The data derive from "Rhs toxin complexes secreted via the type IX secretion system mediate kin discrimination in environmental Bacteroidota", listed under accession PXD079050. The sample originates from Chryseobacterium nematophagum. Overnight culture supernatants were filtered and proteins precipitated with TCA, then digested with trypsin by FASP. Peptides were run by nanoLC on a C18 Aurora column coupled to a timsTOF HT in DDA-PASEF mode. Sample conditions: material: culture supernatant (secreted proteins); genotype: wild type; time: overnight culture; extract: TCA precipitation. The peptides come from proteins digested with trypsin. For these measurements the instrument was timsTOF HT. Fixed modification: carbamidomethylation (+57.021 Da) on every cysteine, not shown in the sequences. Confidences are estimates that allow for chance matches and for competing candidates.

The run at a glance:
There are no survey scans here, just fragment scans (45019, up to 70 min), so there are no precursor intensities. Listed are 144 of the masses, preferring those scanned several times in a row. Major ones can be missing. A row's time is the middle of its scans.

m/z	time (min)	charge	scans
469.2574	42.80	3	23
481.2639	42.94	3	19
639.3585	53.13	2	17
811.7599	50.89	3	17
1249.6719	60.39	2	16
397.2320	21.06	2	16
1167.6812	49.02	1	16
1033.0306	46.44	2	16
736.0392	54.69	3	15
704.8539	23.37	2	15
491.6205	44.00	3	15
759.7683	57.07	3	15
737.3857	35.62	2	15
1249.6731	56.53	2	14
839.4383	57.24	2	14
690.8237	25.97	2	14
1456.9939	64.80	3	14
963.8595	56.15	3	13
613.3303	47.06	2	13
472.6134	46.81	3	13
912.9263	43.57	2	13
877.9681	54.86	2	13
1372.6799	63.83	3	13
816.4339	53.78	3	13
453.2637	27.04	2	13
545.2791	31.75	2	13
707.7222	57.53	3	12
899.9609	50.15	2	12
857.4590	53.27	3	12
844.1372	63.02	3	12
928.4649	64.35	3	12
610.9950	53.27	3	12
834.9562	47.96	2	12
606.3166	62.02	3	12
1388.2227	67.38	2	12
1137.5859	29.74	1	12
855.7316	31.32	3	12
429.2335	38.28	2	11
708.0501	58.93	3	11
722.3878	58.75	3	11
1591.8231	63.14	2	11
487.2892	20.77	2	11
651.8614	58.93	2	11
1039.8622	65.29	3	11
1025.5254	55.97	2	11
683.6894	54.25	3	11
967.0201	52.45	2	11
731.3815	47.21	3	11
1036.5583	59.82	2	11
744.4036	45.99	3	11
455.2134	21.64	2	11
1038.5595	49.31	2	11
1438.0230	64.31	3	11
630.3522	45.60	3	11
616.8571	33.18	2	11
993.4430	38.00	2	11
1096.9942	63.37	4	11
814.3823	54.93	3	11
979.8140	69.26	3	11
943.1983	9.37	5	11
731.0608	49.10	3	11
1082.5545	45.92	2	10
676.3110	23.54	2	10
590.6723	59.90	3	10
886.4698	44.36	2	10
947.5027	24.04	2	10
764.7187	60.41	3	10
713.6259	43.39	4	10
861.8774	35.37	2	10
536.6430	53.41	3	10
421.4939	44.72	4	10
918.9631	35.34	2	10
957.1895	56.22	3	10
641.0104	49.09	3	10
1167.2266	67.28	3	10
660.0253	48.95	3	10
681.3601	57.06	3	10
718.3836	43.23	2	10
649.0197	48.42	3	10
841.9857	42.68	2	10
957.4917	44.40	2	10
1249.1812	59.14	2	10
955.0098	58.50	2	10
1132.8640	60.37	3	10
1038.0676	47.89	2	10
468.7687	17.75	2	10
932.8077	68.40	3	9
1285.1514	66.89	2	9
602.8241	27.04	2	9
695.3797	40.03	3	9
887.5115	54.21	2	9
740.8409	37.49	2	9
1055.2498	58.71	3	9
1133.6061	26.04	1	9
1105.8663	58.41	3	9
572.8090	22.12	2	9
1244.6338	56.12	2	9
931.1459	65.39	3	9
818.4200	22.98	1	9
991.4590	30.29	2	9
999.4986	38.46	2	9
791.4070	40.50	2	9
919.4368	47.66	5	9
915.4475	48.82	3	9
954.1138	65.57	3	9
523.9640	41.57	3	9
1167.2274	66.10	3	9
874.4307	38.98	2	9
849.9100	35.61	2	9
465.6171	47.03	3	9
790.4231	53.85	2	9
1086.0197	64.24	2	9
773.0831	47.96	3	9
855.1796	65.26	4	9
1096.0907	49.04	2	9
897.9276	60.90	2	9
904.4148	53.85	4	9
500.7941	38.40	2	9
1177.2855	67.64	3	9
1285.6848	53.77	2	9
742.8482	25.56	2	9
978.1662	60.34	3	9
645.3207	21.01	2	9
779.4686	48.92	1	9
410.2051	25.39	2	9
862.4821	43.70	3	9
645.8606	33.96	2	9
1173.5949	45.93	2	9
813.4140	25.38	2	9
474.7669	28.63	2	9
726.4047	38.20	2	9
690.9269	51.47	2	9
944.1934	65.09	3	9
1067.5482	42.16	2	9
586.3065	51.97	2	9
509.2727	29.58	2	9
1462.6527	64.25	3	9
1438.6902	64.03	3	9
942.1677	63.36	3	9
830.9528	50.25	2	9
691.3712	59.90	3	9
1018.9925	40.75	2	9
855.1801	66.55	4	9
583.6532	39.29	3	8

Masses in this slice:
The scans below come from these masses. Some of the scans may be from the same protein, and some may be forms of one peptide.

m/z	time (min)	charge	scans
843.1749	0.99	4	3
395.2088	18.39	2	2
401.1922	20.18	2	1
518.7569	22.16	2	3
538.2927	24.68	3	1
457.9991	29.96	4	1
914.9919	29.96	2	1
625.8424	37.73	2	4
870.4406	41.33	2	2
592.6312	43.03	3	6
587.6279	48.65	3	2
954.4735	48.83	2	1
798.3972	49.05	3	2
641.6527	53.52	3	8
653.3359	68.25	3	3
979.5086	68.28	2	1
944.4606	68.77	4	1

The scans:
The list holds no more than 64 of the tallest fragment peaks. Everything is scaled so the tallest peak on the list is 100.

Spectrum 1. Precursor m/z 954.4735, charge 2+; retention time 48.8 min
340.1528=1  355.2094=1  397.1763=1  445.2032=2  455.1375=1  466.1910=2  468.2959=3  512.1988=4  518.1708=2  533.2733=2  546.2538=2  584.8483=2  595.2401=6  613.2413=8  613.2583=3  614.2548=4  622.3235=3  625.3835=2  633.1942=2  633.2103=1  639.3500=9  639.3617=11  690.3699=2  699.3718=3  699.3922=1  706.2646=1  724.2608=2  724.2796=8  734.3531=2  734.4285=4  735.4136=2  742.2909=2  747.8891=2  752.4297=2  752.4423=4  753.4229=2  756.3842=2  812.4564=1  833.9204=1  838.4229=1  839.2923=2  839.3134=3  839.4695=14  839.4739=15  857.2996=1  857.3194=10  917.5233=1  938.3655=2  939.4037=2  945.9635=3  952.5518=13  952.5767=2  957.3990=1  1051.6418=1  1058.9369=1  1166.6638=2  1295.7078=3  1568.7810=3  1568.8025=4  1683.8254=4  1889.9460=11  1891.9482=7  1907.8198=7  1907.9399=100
Marked peaks:
- y3, 355.2094
- y4, 468.2959
- y6, 639.3617
- y7, 752.4423
- y8, 839.4739
- y9, 952.5518
- y10, 1051.6418
- y11, 1166.6638
- y12, 1295.7078
- y14^2+, 756.3842
- y15, 1568.7810
- y16, 1683.8254
- b3, 340.1528
- b4, 397.1763
- b5, 512.1988
- b6, 613.2413
- b7, 742.2909
- b8, 857.3194
- y6-17, 622.3235
- y7-17, 735.4136
- y12-18^2+, 639.3500
- y13-17^2+, 690.3699
- y14-17^2+, 747.8891
- b6-18, 595.2401
- b7-18, 724.2796
- b8-18, 839.3134
- b9-18, 938.3655
- p-17^2+, 945.9635
- p, 1907.9399
Sequence: [Gln->pyro-Glu]-QIDGDTEDVLSLGNLHAK
Estimated confidence: secure, 99%
From: Transketolase (D1632_15330, A0A3M7L8K1)

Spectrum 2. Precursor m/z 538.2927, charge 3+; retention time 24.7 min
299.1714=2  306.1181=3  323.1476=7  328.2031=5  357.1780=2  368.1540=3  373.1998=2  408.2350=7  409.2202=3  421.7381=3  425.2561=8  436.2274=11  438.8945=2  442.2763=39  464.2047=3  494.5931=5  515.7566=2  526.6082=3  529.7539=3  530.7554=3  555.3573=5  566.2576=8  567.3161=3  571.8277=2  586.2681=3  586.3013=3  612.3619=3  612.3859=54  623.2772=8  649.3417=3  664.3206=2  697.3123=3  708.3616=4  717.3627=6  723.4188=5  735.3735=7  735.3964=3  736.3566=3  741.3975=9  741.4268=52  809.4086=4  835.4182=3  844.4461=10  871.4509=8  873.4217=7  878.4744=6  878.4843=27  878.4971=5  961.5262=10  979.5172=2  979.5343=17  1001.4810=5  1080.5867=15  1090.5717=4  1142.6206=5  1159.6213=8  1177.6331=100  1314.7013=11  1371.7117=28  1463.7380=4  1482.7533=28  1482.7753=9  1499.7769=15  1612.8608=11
Marked peaks:
- y4, 442.2763
- y5, 555.3573
- y6, 612.3859
- y7, 741.4268
- y8, 878.4843
- y9, 979.5343
- y10, 1080.5867
- y11, 1177.6331
- y12, 1314.7013
- y13, 1371.7117
- y14, 1499.7769
- b3, 299.1714
- b4, 436.2274
- b7, 735.3735
- b9, 1001.4810
- b10^2+, 529.7539
- b11^2+, 586.3013
- y3-17, 328.2031
- y4-17, 425.2561
- y7-18, 723.4188
- y9-18, 961.5262
- y11-18, 1159.6213
- y12-17^2+, 649.3417
- y14-17, 1482.7533
- y14-18^2+, 741.3975
- b7-18, 717.3627
- a4, 408.2350
- p, 1612.8608
- int. QGH, 323.1476
- int. THE, 368.1540
- int. PTTHE, 566.2576
- int. PTTHEG, 623.2772
Sequence: LQGHPTTHEGLPGIR
Estimated confidence: secure, 99%
From: Transketolase (D1632_15330, A0A3M7L8K1)

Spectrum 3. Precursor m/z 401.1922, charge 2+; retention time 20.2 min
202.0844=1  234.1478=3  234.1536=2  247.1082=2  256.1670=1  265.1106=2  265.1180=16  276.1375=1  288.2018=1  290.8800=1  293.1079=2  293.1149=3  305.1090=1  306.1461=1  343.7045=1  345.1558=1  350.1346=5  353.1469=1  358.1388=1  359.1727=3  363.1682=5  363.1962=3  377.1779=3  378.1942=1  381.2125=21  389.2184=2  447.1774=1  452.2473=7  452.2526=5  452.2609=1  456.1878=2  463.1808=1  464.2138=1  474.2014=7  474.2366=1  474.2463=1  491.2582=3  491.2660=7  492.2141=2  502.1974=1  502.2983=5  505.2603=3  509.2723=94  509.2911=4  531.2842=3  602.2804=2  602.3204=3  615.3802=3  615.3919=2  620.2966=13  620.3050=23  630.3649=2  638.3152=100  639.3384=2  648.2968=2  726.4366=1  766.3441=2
Marked peaks:
- y2, 234.1478
- y3, 381.2125
- y4, 452.2526
- y5, 509.2723
- y6, 638.3152
- b2, 293.1149
- b3, 350.1346
- y3-18, 363.1962
- y5-18, 491.2582
- y6-18, 620.3050
- a2, 265.1180
- int. AFS, 306.1461
- int. GAFS, 363.1682
Sequence: YEGAFSK
Estimated confidence: secure, 99%
From: PorT family protein (D1632_01150, A0A3M7LHW3)

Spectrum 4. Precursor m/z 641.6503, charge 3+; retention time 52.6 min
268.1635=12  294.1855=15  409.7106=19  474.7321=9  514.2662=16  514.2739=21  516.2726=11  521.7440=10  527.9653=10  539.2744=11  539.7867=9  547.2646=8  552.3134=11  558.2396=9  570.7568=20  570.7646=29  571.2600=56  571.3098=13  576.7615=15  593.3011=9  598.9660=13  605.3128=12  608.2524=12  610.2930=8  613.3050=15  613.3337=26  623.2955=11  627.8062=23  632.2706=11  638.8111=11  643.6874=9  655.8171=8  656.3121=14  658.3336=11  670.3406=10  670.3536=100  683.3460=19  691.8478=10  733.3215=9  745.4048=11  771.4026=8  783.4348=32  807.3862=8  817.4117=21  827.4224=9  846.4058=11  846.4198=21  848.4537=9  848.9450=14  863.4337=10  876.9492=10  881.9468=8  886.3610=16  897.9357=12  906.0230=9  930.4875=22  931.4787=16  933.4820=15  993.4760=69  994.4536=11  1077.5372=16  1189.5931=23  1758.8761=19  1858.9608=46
Marked peaks:
- y2, 294.1855
- y4, 514.2662
- y5, 613.3337
- y6, 670.3536
- y7, 783.4348
- y8, 930.4875
- y9, 1077.5372
- y9^2+, 539.2744
- b6, 733.3215
- b7, 846.4058
- b8, 993.4760
- b9^2+, 570.7646
- b11^2+, 655.8171
- b10-64, 1189.5931
Sequence: YDNRPSLFM[Oxidation]LGVGYKF
Estimated confidence: secure, 99%
From: PorT family protein (D1632_01150, A0A3M7LHW3)

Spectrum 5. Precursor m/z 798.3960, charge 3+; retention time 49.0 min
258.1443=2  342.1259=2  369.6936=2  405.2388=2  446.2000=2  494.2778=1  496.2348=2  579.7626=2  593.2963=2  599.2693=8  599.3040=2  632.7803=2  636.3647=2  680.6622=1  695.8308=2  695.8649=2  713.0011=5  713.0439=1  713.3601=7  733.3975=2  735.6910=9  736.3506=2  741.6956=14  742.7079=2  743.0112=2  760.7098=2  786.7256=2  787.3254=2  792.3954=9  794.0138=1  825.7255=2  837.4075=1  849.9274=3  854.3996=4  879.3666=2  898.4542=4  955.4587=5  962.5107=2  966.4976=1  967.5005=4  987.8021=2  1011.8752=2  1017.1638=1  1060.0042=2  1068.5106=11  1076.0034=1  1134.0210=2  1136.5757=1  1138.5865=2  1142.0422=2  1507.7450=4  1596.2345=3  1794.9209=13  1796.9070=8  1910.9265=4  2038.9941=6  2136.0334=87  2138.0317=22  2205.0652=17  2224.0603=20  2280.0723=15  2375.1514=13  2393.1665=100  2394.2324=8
Marked peaks:
- y4, 496.2348
- y6^2+, 369.6936
- y8, 966.4976
- y10, 1136.5757
- y16, 1794.9209
- y17^2+, 955.4587
- y18, 2038.9941
- y19, 2136.0334
- y19^2+, 1068.5106
- y20^3+, 741.6956
- y21, 2280.0723
- b3, 258.1443
- b6, 599.2693
- y19-17^2+, 1060.0042
- y20-18, 2205.0652
- p-18^3+, 792.3954
- p, 2393.1665
- int. PSNF, 446.2000
Sequence: IGSPEDPSNFVNAVIDKNSFDK
Estimated confidence: probable, 90%
From: L-glutamate gamma-semialdehyde dehydrogenase (pruA, A0A3M7LAH3)

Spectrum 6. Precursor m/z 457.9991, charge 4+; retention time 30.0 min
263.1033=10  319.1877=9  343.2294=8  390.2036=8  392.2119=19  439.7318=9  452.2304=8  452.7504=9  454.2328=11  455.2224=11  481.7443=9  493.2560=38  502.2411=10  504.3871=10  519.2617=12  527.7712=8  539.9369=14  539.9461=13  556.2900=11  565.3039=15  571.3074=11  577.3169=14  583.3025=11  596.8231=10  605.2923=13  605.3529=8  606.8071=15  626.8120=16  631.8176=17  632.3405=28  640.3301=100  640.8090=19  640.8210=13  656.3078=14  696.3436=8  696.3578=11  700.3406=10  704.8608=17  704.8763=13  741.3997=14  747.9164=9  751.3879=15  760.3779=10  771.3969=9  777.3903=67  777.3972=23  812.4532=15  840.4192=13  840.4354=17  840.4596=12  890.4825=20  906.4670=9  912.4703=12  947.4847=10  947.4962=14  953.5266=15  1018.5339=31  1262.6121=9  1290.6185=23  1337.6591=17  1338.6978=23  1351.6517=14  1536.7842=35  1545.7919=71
Marked peaks:
- y4, 392.2119
- y5, 493.2560
- y6, 640.3301
- y7, 777.3903
- y8, 890.4825
- y9, 947.4962
- y10, 1018.5339
- y11^2+, 583.3025
- y12^2+, 640.8210
- y13^2+, 704.8608
- y14, 1545.7919
- y16^3+, 577.3169
- y12-18, 1262.6121
- y12-18^2+, 631.8176
- y13-17^2+, 696.3578
- int. DF, 263.1033
Sequence: VLAHKDFAGLHFTGSTK
Estimated confidence: secure, 99%
From: L-glutamate gamma-semialdehyde dehydrogenase (pruA, A0A3M7LAH3)

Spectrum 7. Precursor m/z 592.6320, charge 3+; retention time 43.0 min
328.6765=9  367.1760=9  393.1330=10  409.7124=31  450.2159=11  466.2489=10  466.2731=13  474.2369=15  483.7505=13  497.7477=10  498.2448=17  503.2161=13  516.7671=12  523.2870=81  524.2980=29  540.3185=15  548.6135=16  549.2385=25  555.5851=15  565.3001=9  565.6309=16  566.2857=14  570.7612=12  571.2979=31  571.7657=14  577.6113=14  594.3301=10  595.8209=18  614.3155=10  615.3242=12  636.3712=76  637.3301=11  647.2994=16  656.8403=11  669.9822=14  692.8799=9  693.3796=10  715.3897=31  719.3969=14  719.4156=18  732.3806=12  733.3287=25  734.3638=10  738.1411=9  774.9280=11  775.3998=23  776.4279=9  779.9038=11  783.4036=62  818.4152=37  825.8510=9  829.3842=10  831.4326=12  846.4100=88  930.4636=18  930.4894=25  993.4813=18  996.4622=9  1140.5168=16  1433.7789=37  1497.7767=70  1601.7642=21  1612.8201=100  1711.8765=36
Against scan 4, the neutral mass is about 147.05 Da lighter. Shared peaks include scan 4's b6, b7, b8 and b9^2+. Shifted by that mass: that scan's y5 to 466.2731 (y4 here), y6 to 523.2870 (y5 here), y7 to 636.3712 (y6 here), y9 to 930.4636 (y8 here).
Marked peaks:
- y4, 466.2731
- y5, 523.2870
- y6, 636.3712
- y7, 783.4036
- y8, 930.4636
- y11^2+, 614.3155
- y13, 1497.7767
- y14, 1612.8201
- b3, 393.1330
- b4, 549.2385
- b6, 733.3287
- b7, 846.4100
- b8, 993.4813
- b9, 1140.5168
- b9^2+, 570.7612
- b7-17, 829.3842
- b11-17^2+, 647.2994
- a7, 818.4152
- p-64^3+, 571.2979
Sequence: YDNRPSLFM[Oxidation]LGVGYK
Estimated confidence: secure, 99%
From: PorT family protein (D1632_01150, A0A3M7LHW3)

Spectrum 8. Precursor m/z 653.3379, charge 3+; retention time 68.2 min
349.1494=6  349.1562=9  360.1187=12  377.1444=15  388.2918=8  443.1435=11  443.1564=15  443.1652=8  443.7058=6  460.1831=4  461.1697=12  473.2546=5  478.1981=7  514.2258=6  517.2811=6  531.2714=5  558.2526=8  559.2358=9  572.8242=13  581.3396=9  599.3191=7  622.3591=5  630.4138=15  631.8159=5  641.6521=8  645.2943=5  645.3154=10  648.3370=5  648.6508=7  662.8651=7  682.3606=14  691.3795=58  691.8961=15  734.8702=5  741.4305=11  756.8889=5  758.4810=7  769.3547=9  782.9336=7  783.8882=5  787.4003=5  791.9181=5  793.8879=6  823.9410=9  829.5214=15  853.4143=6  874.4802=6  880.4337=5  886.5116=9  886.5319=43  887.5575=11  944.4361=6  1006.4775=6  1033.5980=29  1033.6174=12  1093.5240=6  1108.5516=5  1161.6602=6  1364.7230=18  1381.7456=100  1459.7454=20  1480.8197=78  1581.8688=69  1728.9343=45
Marked peaks:
- y3, 388.2918
- y5, 630.4138
- y6, 758.4810
- y7, 829.5214
- y8, 886.5319
- y9, 1033.5980
- y10, 1161.6602
- y10^2+, 581.3396
- y11^2+, 662.8651
- y12, 1381.7456
- y12^2+, 691.3795
- y13, 1480.8197
- y14, 1581.8688
- y15, 1728.9343
- b3, 377.1444
- b4, 478.1981
- y10-17^2+, 572.8242
- y12-17, 1364.7230
- y12-18^2+, 682.3606
- y14-17^2+, 782.9336
- b3-17, 360.1187
- b4-18, 460.1831
- b4-17, 461.1697
- a3, 349.1494
Sequence: DNFTVGYQFGAQLEIKK
Estimated confidence: secure, 99%
From: PorT family protein (D1632_01150, A0A3M7LHW3)

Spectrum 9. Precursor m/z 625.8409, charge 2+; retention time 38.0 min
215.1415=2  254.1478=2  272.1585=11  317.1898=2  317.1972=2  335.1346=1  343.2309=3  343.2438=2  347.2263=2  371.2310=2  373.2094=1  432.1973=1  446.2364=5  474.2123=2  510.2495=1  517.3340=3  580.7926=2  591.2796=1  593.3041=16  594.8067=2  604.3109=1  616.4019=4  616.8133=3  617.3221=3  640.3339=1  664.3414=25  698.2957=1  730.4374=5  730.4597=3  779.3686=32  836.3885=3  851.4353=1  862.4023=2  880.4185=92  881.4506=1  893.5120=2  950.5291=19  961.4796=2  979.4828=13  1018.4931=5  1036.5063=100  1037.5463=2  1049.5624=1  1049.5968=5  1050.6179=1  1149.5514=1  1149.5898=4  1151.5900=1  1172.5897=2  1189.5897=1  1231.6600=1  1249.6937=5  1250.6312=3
Marked peaks:
- y3, 347.2263
- y5, 517.3340
- y6, 616.4019
- y7, 730.4374
- y8, 893.5120
- y9, 950.5291
- y10, 1049.5968
- p-17^2+, 617.3221
Sequence: NSVGYNVGLSLK
Estimated confidence: probable, 90%
From: PorT family protein (D1632_01150, A0A3M7LHW3)

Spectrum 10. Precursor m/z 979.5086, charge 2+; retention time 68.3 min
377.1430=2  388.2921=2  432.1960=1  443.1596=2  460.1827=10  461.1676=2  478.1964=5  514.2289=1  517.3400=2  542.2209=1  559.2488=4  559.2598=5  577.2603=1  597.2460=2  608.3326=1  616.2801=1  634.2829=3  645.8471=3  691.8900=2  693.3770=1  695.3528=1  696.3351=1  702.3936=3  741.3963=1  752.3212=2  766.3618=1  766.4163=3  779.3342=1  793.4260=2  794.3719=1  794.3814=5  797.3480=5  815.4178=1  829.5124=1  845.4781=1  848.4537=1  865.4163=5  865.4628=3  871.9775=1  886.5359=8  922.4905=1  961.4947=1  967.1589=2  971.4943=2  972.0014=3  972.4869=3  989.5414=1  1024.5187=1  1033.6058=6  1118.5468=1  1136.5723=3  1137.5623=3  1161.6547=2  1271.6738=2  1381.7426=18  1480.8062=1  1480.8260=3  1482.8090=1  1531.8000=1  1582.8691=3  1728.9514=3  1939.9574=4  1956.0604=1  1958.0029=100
The same neutral mass as scan 8, in a different charge state and at about the same time. Recurring here: that scan's y3, y7, y8, y9, y10, y12, y13 and y15.
Marked peaks:
- y3, 388.2921
- y4, 517.3400
- y7, 829.5124
- y8, 886.5359
- y9, 1033.6058
- y10, 1161.6547
- y12, 1381.7426
- y13, 1480.8062
- y15, 1728.9514
- b3, 377.1430
- b4, 478.1964
- b5, 577.2603
- b6, 634.2829
- b7, 797.3480
- b4-18, 460.1827
- b4-17, 461.1676
- b5-18, 559.2488
- b6-18, 616.2801
- b7-18, 779.3342
- p, 1958.0029
Sequence: DNFTVGYQFGAQLEIKK
Estimated confidence: secure, 99%
From: PorT family protein (D1632_01150, A0A3M7LHW3)

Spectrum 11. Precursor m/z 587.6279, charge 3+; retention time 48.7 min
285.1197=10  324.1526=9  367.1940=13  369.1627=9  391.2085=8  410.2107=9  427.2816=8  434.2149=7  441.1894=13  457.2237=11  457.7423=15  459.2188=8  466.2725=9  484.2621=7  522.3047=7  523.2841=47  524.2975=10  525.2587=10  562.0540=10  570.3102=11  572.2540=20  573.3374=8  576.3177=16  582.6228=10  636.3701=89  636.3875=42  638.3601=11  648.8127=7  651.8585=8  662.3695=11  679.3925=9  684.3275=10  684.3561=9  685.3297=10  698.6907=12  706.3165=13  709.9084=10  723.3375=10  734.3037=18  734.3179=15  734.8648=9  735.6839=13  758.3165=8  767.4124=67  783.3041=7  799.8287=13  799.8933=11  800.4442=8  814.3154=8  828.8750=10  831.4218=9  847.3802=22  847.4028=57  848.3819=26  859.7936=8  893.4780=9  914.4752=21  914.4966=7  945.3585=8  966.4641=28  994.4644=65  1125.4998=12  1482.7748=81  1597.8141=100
Against scan 7, the neutral mass is about 15.01 Da lighter. Shared peaks include that scan's y4, y5 and y6. Shifted by that mass: scan 7's b9 to 1125.4998, y13 to 1482.7748, y14 to 1597.8141.
Marked peaks:
- y3, 367.1940
- y4, 466.2725
- y5, 523.2841
- y6, 636.3701
- y7, 767.4124
- y8, 914.4752
- y8^2+, 457.7423
- y13, 1482.7748
- y14, 1597.8141
- b6, 734.3037
- b7, 847.4028
- b8, 994.4644
- b9, 1125.4998
- a6, 706.3165
- a8, 966.4641
Sequence: YDN[Deamidated]RPSLFMLGVGYK
Estimated confidence: probable, 90%
From: PorT family protein (D1632_01150, A0A3M7LHW3)

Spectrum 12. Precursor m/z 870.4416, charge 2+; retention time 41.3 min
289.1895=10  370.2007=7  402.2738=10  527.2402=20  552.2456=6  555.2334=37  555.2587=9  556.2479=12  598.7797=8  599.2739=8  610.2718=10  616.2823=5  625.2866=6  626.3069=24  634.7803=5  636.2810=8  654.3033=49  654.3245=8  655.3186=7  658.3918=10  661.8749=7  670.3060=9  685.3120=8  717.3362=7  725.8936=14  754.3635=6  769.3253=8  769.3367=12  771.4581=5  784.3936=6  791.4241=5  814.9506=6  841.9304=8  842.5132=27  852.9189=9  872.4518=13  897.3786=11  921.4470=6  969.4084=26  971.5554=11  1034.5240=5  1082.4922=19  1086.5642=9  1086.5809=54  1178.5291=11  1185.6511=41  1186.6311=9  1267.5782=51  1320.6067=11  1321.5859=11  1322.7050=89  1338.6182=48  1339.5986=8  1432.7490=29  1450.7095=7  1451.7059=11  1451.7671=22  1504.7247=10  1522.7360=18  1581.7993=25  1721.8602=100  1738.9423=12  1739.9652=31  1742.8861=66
Marked peaks:
- y3, 289.1895
- y4, 402.2738
- y7, 658.3918
- y8, 771.4581
- y9, 842.5132
- y10, 971.5554
- y11, 1086.5809
- y12, 1185.6511
- y13, 1322.7050
- y14^2+, 725.8936
- y15, 1581.7993
- y16^2+, 841.9304
- b5, 555.2334
- b6, 654.3033
- b7, 769.3253
- b9, 969.4084
- b10, 1082.4922
- b11^2+, 598.7797
- b12, 1267.5782
- b13, 1338.6182
- b14, 1451.7059
- b15, 1522.7360
- y14-18, 1432.7490
- b6-18, 636.2810
- b11-18, 1178.5291
- b12-18^2+, 625.2866
- b13-18, 1320.6067
- b13-17, 1321.5859
- b14-18^2+, 717.3362
- b15-18, 1504.7247
- a5, 527.2402
- a6, 626.3069
Sequence: GTMQHVDEAINAALAAK
Estimated confidence: secure, 99%
From: L-glutamate gamma-semialdehyde dehydrogenase (pruA, A0A3M7LAH3)

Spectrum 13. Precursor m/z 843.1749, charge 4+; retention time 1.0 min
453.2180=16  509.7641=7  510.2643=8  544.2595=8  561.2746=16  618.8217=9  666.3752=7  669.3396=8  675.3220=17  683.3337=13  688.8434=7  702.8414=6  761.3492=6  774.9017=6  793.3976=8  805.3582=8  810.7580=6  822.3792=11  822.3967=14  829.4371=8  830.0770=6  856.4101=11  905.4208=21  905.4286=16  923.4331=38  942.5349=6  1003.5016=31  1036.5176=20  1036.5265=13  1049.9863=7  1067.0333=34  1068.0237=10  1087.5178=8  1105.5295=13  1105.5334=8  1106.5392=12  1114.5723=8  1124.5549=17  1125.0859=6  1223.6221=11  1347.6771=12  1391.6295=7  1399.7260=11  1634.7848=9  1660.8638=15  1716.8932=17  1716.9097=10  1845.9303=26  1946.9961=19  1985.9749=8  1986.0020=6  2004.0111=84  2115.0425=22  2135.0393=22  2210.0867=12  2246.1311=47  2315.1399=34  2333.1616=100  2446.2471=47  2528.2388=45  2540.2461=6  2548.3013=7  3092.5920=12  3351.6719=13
Marked peaks: none
Sequence: unidentified
A peptide near this m/z would explain some peaks: FREAGNFTISLEGTEGLFSNGQAIYLYDKK/4 at m/z 842.92, with b5 561.2746, b6 675.3220, b8 923.4331, y7 942.5349, b9 1036.5176, y12 1399.7260, y15 1716.8932, y16 1845.9303, y17 1946.9961, y18 2004.0111, y20 2246.1311, y21 2333.1616, y22 2446.2471, b24 2540.2461

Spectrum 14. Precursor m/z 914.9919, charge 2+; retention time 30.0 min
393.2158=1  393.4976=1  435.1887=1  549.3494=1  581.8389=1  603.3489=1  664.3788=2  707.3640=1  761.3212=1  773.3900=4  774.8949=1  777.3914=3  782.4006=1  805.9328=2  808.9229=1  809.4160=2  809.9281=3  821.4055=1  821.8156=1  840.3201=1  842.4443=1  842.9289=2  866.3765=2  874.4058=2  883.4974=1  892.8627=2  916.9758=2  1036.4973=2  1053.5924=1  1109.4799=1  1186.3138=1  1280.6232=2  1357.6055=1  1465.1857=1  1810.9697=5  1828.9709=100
Marked peaks:
- y7, 777.3914
- y12, 1280.6232
- y14^2+, 773.3900
- y15^2+, 808.9229
- b5, 549.3494
- b6, 664.3788
- b15-18^2+, 782.4006
- p, 1828.9709
Sequence: VLAHKDFAGLHFTGSTK
Estimated confidence: probable, 90%
From: L-glutamate gamma-semialdehyde dehydrogenase (pruA, A0A3M7LAH3)

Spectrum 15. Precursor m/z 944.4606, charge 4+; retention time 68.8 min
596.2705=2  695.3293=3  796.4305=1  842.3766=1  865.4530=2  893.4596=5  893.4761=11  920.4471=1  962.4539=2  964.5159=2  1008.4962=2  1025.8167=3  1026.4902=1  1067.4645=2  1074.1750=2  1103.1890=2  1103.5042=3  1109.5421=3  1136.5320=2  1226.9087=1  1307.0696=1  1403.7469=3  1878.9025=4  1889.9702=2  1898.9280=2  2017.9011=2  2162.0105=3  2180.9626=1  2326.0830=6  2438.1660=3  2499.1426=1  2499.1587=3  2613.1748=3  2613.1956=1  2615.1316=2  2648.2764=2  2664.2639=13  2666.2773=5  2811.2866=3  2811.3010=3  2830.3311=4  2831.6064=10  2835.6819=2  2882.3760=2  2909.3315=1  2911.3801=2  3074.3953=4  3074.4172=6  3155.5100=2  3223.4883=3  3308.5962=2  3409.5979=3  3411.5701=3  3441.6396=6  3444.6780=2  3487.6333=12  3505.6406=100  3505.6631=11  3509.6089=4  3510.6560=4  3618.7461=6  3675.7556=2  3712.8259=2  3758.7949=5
Marked peaks:
- y7, 796.4305
- y8, 893.4761
- y9, 1008.4962
- y10, 1109.5421
- y20, 2438.1660
- y22, 2664.2639
- y23, 2811.3010
- y26^3+, 1074.1750
- y27^3+, 1103.1890
- y29, 3505.6406
- y30, 3618.7461
- y31, 3675.7556
- b8, 865.4530
- b9, 964.5159
- b18, 2162.0105
- b22, 2666.2773
- b24, 2882.3760
- y29-64, 3441.6396
- y29-18, 3487.6333
- b22-18, 2648.2764
- int. PTSFY, 596.2705
Sequence: VGLPTSFYVM[Oxidation]PELYYTHFKNDFTDPVSNTTFK
Estimated confidence: probable, 90%
From: PorT family protein (D1632_01150, A0A3M7LHW3)

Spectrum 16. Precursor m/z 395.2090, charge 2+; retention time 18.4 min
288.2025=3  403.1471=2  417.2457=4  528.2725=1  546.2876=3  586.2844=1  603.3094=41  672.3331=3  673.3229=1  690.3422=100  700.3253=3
Marked peaks:
- y2, 288.2025
- y3, 417.2457
- y4, 546.2876
- y5, 603.3094
- y6, 690.3422
- y4-18, 528.2725
- y5-17, 586.2844
- y6-18, 672.3331
- int. SGEE, 403.1471
Sequence: VSGEEIR
Estimated confidence: secure, 99%
From: PorT family protein (D1632_01150, A0A3M7LHW3)

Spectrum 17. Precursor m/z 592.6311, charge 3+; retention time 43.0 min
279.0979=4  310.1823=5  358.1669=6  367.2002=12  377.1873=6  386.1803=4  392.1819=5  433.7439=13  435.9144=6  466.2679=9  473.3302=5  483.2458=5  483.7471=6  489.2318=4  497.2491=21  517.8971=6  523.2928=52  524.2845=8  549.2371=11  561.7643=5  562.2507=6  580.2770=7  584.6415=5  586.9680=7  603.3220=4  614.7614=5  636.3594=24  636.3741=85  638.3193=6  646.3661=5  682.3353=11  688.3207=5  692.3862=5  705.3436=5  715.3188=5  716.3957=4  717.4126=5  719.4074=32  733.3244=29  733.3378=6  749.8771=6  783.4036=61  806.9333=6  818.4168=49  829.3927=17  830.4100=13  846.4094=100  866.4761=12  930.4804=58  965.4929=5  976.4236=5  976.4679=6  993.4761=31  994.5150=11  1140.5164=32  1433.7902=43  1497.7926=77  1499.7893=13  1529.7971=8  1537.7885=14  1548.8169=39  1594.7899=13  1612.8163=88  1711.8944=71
The same precursor as scan 7 and at about the same time. The peaks in common include that scan's b9, y4, y5, y6, y7, y8, y13 and y14.
Marked peaks:
- y3, 367.2002
- y4, 466.2679
- y5, 523.2928
- y6, 636.3741
- y7, 783.4036
- y8, 930.4804
- y12^2+, 692.3862
- y13, 1497.7926
- y14, 1612.8163
- b2, 279.0979
- b4, 549.2371
- b6, 733.3244
- b7, 846.4094
- b8, 993.4761
- b8^2+, 497.2491
- b9, 1140.5164
- b12^2+, 705.3436
- y7-64, 719.4074
- y8-64, 866.4761
- y13-64, 1433.7902
- y14-64, 1548.8169
- y14-18, 1594.7899
- b6-18, 715.3188
- b6-18^2+, 358.1669
- b7-17, 829.3927
- b8-17, 976.4679
- b9-18^2+, 561.7643
- b9-17^2+, 562.2507
- a7, 818.4168
- int. DNR, 386.1803
Sequence: YDNRPSLFM[Oxidation]LGVGYK
Estimated confidence: secure, 99%
From: PorT family protein (D1632_01150, A0A3M7LHW3)

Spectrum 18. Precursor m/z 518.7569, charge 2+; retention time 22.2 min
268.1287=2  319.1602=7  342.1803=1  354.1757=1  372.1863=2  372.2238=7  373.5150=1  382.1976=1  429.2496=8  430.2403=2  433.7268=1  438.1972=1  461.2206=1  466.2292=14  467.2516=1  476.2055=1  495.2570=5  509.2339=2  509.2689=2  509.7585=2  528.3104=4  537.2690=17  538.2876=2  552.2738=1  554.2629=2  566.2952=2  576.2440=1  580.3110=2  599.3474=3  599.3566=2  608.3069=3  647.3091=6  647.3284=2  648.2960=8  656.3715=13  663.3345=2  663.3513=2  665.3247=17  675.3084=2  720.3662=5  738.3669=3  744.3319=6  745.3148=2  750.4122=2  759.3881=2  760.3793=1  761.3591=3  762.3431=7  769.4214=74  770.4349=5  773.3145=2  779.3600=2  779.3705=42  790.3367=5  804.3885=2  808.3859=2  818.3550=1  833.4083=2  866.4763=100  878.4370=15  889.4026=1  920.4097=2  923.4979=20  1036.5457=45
Marked peaks:
- y3, 319.1602
- y4, 466.2292
- y5, 537.2690
- y6, 665.3247
- y7, 779.3705
- y8, 878.4370
- b4, 372.1863
- y6-18, 647.3091
- y6-17, 648.2960
- y7-18, 761.3591
- y7-17, 762.3431
- b4-18, 354.1757
- b6-17, 554.2629
- p-18^2+, 509.7585
Sequence: GTVNQAFDGK
Estimated confidence: secure, 99%
From: PorT family protein (D1632_01150, A0A3M7LHW3)

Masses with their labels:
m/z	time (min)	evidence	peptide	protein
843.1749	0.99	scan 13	not assigned	-
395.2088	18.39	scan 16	VSGEEIR	PorT family protein (A0A3M7LHW3)
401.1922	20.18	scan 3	YEGAFSK	PorT family protein (A0A3M7LHW3)
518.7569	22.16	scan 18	GTVNQAFDGK	PorT family protein (A0A3M7LHW3)
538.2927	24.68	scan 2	LQGHPTTHEGLPGIR	Transketolase (A0A3M7L8K1)
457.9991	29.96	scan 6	VLAHKDFAGLHFTGSTK	pruA
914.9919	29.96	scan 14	VLAHKDFAGLHFTGSTK	pruA
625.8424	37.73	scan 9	NSVGYNVGLSLK	PorT family protein (A0A3M7LHW3)
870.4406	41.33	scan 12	GTMQHVDEAINAALAAK	pruA
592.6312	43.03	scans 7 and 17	YDNRPSLFM[Oxidation]LGVGYK	PorT family protein (A0A3M7LHW3)
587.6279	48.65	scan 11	YDN[Deamidated]RPSLFMLGVGYK	PorT family protein (A0A3M7LHW3)
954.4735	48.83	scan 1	[Gln->pyro-Glu]-QIDGDTEDVLSLGNLHAK	Transketolase (A0A3M7L8K1)
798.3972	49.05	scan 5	IGSPEDPSNFVNAVIDKNSFDK	pruA
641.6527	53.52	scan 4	YDNRPSLFM[Oxidation]LGVGYKF	PorT family protein (A0A3M7LHW3)
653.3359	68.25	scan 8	DNFTVGYQFGAQLEIKK	PorT family protein (A0A3M7LHW3)
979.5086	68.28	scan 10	DNFTVGYQFGAQLEIKK	PorT family protein (A0A3M7LHW3)
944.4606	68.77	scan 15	VGLPTSFYVM[Oxidation]PELYYTHFKNDFTDPVSNTTFK	PorT family protein (A0A3M7LHW3)

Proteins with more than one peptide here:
- Scans 1 and 2: 2 peptides of Transketolase (D1632_15330, A0A3M7L8K1). These scans cover residues 101-115 and 183-200 of its 283 residues.
- Scans 3, 4, 7, 8, 9, 10, 11, 15, 16, 17 and 18: 8 peptides of PorT family protein (D1632_01150, A0A3M7LHW3). These scans cover residues 42-51, 54-97, 145-161, 168-174 and 183-205 of its 205 residues.
- Scans 5, 6, 12 and 14: 3 peptides of L-glutamate gamma-semialdehyde dehydrogenase (pruA, A0A3M7LAH3). These scans cover residues 76-92, 252-268 and 356-377 of its 541 residues.